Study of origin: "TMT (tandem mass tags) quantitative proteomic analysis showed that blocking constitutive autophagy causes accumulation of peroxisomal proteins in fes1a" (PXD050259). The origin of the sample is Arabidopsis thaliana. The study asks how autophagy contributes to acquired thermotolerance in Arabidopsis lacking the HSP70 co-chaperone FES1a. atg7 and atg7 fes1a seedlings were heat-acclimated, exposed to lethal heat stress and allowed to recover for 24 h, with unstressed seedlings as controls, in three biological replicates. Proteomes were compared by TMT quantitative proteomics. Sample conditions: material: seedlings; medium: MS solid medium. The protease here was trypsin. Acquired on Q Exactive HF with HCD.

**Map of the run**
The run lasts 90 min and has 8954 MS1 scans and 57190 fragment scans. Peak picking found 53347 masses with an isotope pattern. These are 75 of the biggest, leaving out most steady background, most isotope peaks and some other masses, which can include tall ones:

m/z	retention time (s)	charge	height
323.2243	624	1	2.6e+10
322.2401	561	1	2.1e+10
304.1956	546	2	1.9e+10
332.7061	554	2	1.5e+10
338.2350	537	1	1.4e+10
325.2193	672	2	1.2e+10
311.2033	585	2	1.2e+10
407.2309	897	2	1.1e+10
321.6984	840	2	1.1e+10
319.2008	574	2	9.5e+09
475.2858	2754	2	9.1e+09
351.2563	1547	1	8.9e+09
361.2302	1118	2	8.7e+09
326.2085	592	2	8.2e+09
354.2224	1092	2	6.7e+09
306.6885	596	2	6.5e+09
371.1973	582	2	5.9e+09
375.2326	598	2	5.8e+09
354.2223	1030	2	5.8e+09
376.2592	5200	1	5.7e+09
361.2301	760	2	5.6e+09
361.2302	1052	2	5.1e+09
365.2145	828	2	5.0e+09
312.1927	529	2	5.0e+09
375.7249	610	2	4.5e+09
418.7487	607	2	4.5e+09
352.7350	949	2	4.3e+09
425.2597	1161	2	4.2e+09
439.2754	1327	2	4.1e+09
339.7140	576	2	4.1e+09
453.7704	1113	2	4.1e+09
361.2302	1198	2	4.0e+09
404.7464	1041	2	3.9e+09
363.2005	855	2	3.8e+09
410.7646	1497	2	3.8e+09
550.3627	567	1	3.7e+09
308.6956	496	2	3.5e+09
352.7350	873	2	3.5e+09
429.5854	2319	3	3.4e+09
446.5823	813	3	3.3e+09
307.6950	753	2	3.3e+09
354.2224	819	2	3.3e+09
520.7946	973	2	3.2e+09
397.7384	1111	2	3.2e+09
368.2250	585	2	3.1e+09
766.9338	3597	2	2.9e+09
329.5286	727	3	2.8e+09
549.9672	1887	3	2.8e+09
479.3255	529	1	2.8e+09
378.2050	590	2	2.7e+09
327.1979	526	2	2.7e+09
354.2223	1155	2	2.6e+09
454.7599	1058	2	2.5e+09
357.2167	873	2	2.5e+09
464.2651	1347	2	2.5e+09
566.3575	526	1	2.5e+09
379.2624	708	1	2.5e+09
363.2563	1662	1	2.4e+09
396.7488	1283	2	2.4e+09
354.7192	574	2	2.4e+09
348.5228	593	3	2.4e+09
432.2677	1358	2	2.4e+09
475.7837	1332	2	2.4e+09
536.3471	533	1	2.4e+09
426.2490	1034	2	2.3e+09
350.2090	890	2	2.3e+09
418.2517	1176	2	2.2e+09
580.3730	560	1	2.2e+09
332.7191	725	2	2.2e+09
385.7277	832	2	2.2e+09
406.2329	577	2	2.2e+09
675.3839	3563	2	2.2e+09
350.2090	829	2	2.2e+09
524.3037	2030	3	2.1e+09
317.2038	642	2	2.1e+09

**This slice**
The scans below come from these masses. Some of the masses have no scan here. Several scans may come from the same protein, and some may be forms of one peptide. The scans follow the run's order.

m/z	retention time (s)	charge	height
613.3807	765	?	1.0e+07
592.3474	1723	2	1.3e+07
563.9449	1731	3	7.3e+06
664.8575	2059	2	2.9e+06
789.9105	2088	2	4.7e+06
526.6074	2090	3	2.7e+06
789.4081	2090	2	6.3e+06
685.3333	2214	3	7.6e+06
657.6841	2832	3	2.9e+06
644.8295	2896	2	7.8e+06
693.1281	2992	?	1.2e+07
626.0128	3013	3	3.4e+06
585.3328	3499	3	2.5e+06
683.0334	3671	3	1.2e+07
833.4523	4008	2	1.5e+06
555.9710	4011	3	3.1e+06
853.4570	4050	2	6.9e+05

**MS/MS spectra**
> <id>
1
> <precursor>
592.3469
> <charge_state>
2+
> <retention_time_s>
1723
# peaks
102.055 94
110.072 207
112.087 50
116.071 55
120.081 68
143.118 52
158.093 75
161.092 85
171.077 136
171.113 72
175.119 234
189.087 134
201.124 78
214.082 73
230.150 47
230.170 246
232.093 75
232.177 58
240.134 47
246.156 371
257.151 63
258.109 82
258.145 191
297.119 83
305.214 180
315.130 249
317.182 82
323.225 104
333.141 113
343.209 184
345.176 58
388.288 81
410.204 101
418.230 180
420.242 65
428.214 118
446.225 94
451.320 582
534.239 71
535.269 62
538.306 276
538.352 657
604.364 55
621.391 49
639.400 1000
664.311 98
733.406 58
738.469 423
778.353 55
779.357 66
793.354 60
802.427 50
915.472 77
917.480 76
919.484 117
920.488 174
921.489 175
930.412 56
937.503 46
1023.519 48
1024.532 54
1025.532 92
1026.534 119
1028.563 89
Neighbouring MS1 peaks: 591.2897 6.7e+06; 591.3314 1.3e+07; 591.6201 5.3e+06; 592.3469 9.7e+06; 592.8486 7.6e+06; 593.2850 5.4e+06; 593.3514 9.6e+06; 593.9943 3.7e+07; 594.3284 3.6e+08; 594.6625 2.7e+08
Proposed peptide: TSSGLVTSK[TMTpro] (99%)
Peak assignments:
  143.118 int GL-CO
  161.092 a2
  171.077 b2-H2O
  171.113 int GL
  189.087 b2
  201.124 int VT
  214.082 int SSG-H2O
  232.093 int SSG
  240.134 int SGL-H2O
  258.109 b3-H2O
  258.145 int SGL
  305.214 intact tag
  315.130 b4-H2O
  333.141 b4
  345.176 int SSGL
  418.230 a5
  428.214 b5-H2O
  446.225 b5
  451.320 y1
  538.352 y2
  621.391 y3-H2O
  639.400 y3
  738.469 y4

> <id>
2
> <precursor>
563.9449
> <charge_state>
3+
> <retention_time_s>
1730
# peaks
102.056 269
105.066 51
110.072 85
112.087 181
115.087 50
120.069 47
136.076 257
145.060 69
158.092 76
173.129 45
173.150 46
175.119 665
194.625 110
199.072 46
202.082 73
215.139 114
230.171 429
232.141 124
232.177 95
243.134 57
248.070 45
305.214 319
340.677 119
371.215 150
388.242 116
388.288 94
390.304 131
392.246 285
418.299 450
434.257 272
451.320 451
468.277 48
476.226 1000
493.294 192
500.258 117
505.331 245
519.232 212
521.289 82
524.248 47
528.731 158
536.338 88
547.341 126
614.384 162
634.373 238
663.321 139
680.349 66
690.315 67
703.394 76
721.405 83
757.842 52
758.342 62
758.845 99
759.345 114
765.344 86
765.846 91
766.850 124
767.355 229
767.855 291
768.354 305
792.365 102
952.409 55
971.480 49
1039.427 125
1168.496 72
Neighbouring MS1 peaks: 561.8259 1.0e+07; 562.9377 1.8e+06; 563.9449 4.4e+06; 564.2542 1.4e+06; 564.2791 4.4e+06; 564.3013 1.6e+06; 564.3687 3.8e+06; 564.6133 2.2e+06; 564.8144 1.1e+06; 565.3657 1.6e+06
Proposed peptide: [TMTpro]-SLESC[Carbamidomethyl]EYEGRR (99%)
Peak assignments:
  102.056 Imm-E
  112.087 Imm-R-NH3
  136.076 Imm-Y
  158.092 y1-NH3
  175.119 y1
  194.625 y3^2
  305.214 intact tag
  340.677 y5^2
  371.215 y3-NH3
  388.242 y3
  392.246 b1
  500.258 y4-NH3
  505.331 b2
  528.731 y8^2
  634.373 b3
  663.321 y5-NH3
  680.349 y5
  703.394 b4-H2O
  721.405 b4
  792.365 y6-NH3
  1039.427 y8-NH3

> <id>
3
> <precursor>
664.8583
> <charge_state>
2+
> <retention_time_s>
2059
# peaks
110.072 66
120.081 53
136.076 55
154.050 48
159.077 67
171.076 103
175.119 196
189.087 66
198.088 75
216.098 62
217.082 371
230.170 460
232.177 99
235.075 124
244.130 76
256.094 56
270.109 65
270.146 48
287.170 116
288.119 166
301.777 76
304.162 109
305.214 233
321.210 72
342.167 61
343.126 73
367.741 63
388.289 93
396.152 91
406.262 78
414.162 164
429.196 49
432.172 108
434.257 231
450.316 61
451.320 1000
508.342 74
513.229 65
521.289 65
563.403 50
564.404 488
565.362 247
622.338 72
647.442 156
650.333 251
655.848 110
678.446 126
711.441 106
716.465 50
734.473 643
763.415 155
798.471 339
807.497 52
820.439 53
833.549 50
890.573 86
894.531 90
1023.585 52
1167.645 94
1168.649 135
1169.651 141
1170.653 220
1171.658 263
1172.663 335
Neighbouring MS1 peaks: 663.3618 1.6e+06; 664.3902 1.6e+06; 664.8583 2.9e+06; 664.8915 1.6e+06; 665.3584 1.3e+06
Proposed peptide: TDASGVSM[Oxidation]LK[TMTpro] (99%)
Peak assignments:
  189.087 a2
  198.088 int ASG-H2O
  216.098 int ASG
  217.082 b2
  244.130 int SGV
  270.109 b3-H2O
  288.119 b3
  305.214 intact tag
  414.162 b5-H2O
  432.172 b5
  451.320 y1
  513.229 b6-H2O
  564.404 y2
  647.442 y3-CH4SO
  655.848 prec-H2O^2
  711.441 y3
  734.473 y4-CH4SO
  798.471 y4
  1023.585 y7-H2O

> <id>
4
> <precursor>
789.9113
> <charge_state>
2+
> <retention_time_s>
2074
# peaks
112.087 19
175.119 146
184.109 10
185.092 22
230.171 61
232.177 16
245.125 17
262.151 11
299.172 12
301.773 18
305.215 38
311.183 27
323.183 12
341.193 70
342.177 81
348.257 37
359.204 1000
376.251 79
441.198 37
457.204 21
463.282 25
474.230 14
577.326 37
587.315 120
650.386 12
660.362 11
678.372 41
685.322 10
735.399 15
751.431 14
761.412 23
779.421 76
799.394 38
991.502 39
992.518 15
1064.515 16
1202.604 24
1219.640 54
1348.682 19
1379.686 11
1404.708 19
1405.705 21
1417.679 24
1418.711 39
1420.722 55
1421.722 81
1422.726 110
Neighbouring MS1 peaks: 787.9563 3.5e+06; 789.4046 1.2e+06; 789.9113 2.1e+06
Proposed peptide: [TMTpro]-ASNTTPDLDPSR with an M+1 precursor (99%)
Peak assignments:
  112.087 Imm-R-NH3
  175.119 y1
  185.092 int PS
  245.125 y2-NH3
  262.151 y2
  305.215 intact tag
  341.193 y3-H2O
  342.177 y3-NH3
  348.257 a1
  359.204 y3
  376.251 b1
  441.198 int PDLD
  457.204 y4-NH3
  463.282 b2
  474.230 y4
  577.326 b3
  587.315 y5
  660.362 b4-H2O
  678.372 b4
  751.431 a5
  761.412 b5-H2O
  779.421 b5
  799.394 y7
  991.502 b7

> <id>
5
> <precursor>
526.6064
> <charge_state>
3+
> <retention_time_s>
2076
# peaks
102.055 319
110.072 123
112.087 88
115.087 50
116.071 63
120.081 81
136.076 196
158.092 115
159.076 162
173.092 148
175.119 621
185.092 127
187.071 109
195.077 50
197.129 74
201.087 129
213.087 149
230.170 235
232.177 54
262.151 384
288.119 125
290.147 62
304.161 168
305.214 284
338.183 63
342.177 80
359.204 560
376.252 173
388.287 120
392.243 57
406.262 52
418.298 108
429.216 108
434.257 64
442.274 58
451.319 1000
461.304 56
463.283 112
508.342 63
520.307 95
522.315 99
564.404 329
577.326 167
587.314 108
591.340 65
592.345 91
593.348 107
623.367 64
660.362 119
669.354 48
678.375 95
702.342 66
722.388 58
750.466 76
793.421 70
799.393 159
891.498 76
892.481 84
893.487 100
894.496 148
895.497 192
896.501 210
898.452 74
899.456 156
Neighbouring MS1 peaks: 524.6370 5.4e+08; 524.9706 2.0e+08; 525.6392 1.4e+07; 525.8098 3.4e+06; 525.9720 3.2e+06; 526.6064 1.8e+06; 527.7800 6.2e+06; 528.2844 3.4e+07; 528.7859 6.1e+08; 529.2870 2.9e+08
Proposed peptide: [TMTpro]-ASNTTPDLDPSR (99%)
Peak assignments:
  112.087 Imm-R-NH3
  158.092 y1-NH3
  175.119 y1
  262.151 y2
  305.214 intact tag
  342.177 y3-NH3
  359.204 y3
  376.252 b1
  463.283 b2
  577.326 b3
  587.314 y5
  660.362 b4-H2O
  678.375 b4
  702.342 y6
  799.393 y7

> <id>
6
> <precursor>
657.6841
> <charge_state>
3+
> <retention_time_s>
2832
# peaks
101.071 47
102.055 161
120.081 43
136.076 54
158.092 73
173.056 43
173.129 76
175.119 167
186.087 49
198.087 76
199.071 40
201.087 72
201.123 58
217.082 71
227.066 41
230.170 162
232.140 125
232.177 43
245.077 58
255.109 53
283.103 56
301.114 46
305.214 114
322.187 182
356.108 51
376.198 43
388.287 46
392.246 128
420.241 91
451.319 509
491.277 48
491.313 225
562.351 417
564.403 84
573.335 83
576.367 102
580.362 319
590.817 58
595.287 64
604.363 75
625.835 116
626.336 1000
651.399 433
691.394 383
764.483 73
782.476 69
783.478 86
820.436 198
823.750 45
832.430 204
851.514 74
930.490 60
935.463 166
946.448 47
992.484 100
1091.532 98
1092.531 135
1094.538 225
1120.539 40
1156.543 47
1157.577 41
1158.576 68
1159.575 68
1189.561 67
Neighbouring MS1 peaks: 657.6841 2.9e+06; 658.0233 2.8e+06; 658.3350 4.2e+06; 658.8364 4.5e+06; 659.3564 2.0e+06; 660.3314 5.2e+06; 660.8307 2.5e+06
Proposed peptide: [TMTpro]-SVAEEDGQSLAEK[TMTpro] (90%)
Peak assignments:
  101.071 Imm-Q
  102.055 Imm-E
  301.114 int DGQ
  305.214 intact tag
  392.246 b1
  451.319 y1
  491.313 b2
  562.351 b3
  580.362 y2
  651.399 y3
  691.394 b4
  764.483 y4
  820.436 b5
  851.514 y5
  935.463 b6
  992.484 b7
  1120.539 b8
  1189.561 b9-H2O

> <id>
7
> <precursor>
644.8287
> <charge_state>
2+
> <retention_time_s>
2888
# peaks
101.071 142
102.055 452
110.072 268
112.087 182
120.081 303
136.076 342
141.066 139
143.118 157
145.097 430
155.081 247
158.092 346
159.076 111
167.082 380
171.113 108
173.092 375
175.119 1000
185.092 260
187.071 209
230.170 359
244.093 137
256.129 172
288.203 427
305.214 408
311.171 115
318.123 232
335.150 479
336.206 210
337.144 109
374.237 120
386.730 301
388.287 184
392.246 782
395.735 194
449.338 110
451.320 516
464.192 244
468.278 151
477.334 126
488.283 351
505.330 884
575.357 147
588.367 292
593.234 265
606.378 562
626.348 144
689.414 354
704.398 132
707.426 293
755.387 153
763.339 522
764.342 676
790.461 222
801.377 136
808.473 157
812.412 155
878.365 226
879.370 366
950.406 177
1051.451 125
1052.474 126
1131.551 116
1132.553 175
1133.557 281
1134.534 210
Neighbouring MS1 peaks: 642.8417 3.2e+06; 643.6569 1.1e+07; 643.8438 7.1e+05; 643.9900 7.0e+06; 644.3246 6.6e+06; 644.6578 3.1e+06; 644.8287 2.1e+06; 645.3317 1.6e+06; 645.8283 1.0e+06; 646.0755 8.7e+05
Proposed peptide: [TMTpro]-SYMDAEIR (70%)
Peak assignments:
  102.055 Imm-E
  112.087 Imm-R-NH3
  136.076 Imm-Y
  158.092 y1-NH3
  175.119 y1
  288.203 y2
  305.214 intact tag
  392.246 b1
  488.283 y4
  801.377 b4
Another precursor seems to contribute: [TMTpro]-SLTTTATADGIEEC[Carbamidomethyl]R (3+), giving y2 335.150, y3 464.192, b2 505.330, y4 593.234, b3 606.378, b4 707.426, y6 763.339, b5 808.473, y7 878.365

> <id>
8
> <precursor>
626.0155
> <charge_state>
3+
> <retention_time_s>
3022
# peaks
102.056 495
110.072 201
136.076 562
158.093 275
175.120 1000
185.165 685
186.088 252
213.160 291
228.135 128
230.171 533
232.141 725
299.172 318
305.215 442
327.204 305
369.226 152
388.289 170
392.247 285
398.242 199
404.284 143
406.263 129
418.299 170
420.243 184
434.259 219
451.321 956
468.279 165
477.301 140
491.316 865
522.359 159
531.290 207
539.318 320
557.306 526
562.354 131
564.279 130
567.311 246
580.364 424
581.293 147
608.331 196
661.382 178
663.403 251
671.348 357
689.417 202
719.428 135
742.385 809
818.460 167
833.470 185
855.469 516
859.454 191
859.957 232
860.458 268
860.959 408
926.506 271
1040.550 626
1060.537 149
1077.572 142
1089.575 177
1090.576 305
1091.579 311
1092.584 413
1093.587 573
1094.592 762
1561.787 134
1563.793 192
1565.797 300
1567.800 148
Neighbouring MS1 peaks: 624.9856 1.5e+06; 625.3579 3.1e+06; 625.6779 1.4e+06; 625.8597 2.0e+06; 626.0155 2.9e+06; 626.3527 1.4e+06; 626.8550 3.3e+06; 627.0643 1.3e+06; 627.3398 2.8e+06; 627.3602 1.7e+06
Proposed peptide: [TMTpro]-SVPTEESLM[Oxidation]EK[TMTpro] with an M+2 precursor (65%)
Peak assignments:
  102.056 Imm-E
  305.215 intact tag
  392.247 b1
  451.321 y1
  491.316 b2
  562.354 y2-H2O
  580.364 y2
  663.403 y3-CH4SO
  689.417 b4
  818.460 b5

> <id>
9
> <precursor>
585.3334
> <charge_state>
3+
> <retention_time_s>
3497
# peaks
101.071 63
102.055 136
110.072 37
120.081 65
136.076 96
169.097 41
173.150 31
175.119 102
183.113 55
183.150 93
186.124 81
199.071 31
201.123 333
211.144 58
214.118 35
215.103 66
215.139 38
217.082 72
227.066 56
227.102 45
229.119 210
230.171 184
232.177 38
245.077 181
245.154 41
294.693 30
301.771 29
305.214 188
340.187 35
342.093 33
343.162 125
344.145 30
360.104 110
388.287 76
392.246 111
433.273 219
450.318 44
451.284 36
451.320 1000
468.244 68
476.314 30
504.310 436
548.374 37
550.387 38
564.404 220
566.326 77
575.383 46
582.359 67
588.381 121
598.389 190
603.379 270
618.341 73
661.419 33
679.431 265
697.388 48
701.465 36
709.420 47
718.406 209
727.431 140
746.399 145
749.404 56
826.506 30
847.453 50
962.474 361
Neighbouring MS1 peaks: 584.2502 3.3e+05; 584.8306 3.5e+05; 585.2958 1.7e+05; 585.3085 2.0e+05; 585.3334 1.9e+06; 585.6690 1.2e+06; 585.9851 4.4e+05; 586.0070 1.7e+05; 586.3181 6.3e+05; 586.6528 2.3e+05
Proposed peptide: [TMTpro]-QAVDEDIDLK[TMTpro] (99%)
Peak assignments:
  101.071 Imm-Q
  102.055 Imm-E
  201.123 int DI-CO
  215.103 int VD
  217.082 int DE-CO
  227.066 int DE-H2O
  229.119 int DI
  245.077 int DE
  305.214 intact tag
  342.093 int DED-H2O
  344.145 int VDE
  360.104 int DED
  433.273 b1
  451.320 y1
  476.314 a2
  504.310 b2
  564.404 y2
  575.383 a3
  603.379 b3
  661.419 y3-H2O
  679.431 y3
  718.406 b4
  847.453 b5
  962.474 b6

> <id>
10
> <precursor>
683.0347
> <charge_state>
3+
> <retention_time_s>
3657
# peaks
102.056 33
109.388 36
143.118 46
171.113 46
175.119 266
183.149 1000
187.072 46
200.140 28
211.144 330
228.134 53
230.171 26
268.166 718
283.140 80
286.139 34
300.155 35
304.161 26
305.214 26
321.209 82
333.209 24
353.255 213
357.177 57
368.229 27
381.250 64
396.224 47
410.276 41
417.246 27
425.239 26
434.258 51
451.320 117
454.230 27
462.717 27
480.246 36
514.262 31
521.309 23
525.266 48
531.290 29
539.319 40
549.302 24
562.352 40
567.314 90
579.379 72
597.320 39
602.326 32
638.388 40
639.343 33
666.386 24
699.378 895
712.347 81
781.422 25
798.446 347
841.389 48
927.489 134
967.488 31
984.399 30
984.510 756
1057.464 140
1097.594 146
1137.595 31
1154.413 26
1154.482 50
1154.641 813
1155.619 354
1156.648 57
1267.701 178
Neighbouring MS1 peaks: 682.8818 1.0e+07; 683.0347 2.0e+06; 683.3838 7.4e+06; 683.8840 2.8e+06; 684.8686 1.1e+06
Proposed peptide: [TMTpro]-EYDETDLANIQK[TMTpro] (90%)
Peak assignments:
  102.056 Imm-E
  305.214 intact tag
  434.258 b1
  451.320 y1
  562.352 y2-NH3
  579.379 y2
  597.320 b2
  712.347 b3
  841.389 b4
  1057.464 b6

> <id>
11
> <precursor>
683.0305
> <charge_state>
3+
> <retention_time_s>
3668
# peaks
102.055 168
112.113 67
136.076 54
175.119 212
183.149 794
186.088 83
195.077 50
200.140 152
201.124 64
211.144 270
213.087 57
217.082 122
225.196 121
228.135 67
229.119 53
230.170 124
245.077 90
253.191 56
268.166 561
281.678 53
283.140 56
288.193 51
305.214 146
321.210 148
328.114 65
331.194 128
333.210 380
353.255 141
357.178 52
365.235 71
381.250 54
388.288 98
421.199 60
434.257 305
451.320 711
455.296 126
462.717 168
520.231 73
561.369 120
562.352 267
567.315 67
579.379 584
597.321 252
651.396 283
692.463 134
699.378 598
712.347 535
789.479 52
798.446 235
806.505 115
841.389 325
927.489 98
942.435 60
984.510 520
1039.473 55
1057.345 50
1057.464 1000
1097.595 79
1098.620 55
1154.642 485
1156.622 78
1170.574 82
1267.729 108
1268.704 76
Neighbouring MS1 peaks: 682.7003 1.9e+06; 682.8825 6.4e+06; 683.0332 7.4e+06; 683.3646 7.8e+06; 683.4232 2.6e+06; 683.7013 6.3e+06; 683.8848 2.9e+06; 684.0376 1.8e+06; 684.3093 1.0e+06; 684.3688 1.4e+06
Same precursor as scan 10 and at about the same time. Recurring here: that scan's b1, b2, b3, b4, b6, y1 and y2.
Proposed peptide: [TMTpro]-EYDETDLANIQK[TMTpro] (99%)
Peak assignments:
  102.055 Imm-E
  136.076 Imm-Y
  281.678 y2-NH3^2
  305.214 intact tag
  434.257 b1
  451.320 y1
  561.369 y2-H2O
  562.352 y2-NH3
  579.379 y2
  597.321 b2
  692.463 y3
  712.347 b3
  789.479 y4-NH3
  806.505 y4
  841.389 b4
  942.435 b5
  1057.464 b6

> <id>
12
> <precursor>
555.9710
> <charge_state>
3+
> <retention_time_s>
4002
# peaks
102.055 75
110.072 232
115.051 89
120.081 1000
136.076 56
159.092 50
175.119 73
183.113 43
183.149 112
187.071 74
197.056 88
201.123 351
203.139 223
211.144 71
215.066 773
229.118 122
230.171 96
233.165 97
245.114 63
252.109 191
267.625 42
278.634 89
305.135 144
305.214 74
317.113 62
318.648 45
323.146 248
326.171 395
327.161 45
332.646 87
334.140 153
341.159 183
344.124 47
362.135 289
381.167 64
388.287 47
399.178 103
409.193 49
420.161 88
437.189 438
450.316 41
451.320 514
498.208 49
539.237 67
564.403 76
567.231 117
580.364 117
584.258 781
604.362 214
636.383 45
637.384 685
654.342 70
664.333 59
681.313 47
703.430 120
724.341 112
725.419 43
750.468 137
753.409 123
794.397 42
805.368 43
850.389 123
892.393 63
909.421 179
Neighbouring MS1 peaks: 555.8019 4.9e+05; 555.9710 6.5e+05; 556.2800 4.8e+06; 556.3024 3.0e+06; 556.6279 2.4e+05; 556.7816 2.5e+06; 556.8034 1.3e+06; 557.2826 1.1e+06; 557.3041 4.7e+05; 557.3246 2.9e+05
Proposed peptide: [TMTpro]-LGEVLGESSESVR (90%)
Peak assignments:
  102.055 Imm-E
  175.119 y1
  305.214 intact tag
  604.362 b3
  703.430 b4
  850.389 y8

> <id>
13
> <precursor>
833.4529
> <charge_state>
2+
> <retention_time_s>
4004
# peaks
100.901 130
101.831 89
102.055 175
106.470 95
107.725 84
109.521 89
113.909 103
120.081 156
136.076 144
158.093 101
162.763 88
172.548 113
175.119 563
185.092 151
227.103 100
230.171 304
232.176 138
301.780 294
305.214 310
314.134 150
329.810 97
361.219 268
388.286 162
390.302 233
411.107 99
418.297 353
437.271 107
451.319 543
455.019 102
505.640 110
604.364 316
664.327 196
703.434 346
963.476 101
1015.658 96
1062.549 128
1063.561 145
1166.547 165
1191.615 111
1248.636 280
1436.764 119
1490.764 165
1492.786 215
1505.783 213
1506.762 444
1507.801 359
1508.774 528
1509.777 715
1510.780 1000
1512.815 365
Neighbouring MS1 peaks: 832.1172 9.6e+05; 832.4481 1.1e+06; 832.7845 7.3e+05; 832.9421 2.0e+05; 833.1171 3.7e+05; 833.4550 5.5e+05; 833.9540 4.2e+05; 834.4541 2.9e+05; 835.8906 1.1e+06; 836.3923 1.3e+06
Same neutral mass as scan 12, in a different charge state and at about the same time. The peaks in common include scan 12's b3, b4 and y1.
Proposed peptide: [TMTpro]-LGEVLGESSESVR (99%)
Peak assignments:
  102.055 Imm-E
  158.093 y1-NH3
  175.119 y1
  305.214 intact tag
  361.219 y3
  390.302 a1
  418.297 b1
  604.364 b3
  664.327 y6
  703.434 b4
  963.476 y9
  1062.549 y10
  1063.561 y10 M+1

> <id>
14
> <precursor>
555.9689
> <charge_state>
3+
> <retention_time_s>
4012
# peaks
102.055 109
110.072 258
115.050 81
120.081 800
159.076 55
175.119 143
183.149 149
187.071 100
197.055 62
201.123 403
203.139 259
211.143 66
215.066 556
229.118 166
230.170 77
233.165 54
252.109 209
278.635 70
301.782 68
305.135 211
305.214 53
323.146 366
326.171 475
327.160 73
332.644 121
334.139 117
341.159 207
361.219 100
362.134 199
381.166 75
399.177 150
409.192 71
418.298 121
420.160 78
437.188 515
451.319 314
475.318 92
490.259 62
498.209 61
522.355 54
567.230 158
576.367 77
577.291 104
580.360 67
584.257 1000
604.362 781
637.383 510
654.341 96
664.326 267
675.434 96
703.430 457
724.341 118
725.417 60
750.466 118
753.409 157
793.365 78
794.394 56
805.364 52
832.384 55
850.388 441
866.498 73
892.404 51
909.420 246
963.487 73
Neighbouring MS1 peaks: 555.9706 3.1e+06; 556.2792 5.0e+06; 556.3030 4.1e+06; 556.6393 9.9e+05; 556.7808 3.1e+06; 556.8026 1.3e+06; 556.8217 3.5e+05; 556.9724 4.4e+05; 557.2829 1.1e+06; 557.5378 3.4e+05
Same precursor as scan 12 and at about the same time. Recurring here: that scan's b3, b4, y1 and y8.
Proposed peptide: [TMTpro]-LGEVLGESSESVR (99%)
Peak assignments:
  102.055 Imm-E
  175.119 y1
  305.214 intact tag
  361.219 y3
  418.298 b1
  475.318 b2
  490.259 y4
  576.367 a3
  577.291 y5
  604.362 b3
  664.326 y6
  675.434 a4
  703.430 b4
  793.365 y7
  832.384 y8-H2O
  850.388 y8

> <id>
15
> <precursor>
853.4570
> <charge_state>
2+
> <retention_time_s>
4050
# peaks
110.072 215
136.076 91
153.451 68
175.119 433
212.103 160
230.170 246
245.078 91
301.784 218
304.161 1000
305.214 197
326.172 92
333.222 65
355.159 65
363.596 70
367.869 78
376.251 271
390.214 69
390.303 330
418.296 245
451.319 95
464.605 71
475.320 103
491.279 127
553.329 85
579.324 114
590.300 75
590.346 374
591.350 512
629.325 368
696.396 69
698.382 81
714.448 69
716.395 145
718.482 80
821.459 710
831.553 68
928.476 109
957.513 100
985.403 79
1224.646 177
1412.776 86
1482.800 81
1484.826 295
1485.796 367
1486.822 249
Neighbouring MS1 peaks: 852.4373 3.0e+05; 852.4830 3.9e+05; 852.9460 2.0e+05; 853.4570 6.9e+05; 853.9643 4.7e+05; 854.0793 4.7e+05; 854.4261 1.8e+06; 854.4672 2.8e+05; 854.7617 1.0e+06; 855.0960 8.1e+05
Proposed peptide: no confident match

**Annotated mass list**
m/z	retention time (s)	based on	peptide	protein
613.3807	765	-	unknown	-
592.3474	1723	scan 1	TSSGLVTSK[TMTpro]	F24G16.250
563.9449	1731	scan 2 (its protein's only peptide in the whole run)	[TMTpro]-SLESC[Carbamidomethyl]EYEGRR	hypothetical protein (A0A654FMW9) (rests on one peptide)
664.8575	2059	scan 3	TDASGVSM[Oxidation]LK[TMTpro]	F24G16.250
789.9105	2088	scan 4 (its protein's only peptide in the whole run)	[TMTpro]-ASNTTPDLDPSR with an M+1 precursor	UBP14 (rests on one peptide)
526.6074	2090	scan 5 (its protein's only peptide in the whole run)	[TMTpro]-ASNTTPDLDPSR	UBP14 (rests on one peptide)
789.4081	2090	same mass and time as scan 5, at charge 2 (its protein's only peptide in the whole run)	[TMTpro]-ASNTTPDLDPSR	UBP14 (rests on one peptide)
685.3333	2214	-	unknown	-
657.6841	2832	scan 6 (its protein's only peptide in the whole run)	[TMTpro]-SVAEEDGQSLAEK[TMTpro]	RABA2C (rests on one peptide)
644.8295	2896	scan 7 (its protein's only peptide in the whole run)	[TMTpro]-SYMDAEIR (uncertain)	VSR1, if the peptide is right (rests on one peptide)
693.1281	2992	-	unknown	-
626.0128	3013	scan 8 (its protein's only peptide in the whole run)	[TMTpro]-SVPTEESLM[Oxidation]EK[TMTpro] with an M+2 precursor (uncertain)	RTNLB5, if the peptide is right (rests on one peptide)
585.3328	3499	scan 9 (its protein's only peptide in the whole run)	[TMTpro]-QAVDEDIDLK[TMTpro]	STR11 (rests on one peptide)
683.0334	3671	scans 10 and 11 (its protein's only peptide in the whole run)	[TMTpro]-EYDETDLANIQK[TMTpro]	F9L1.21 protein (Q9XI42) (rests on one peptide)
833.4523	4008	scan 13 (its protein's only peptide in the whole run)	[TMTpro]-LGEVLGESSESVR	SIS domain-containing protein (Q8LEI8) (rests on one peptide)
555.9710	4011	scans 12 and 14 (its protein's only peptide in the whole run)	[TMTpro]-LGEVLGESSESVR	SIS domain-containing protein (Q8LEI8) (rests on one peptide)
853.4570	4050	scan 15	unknown	-

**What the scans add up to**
- Scans 1 and 3: 2 peptides of Nucleic acid-binding, OB-fold-like protein (F24G16.250, Q9M1X8). These scans cover residues 242-251 and 257-265 of its 273 residues.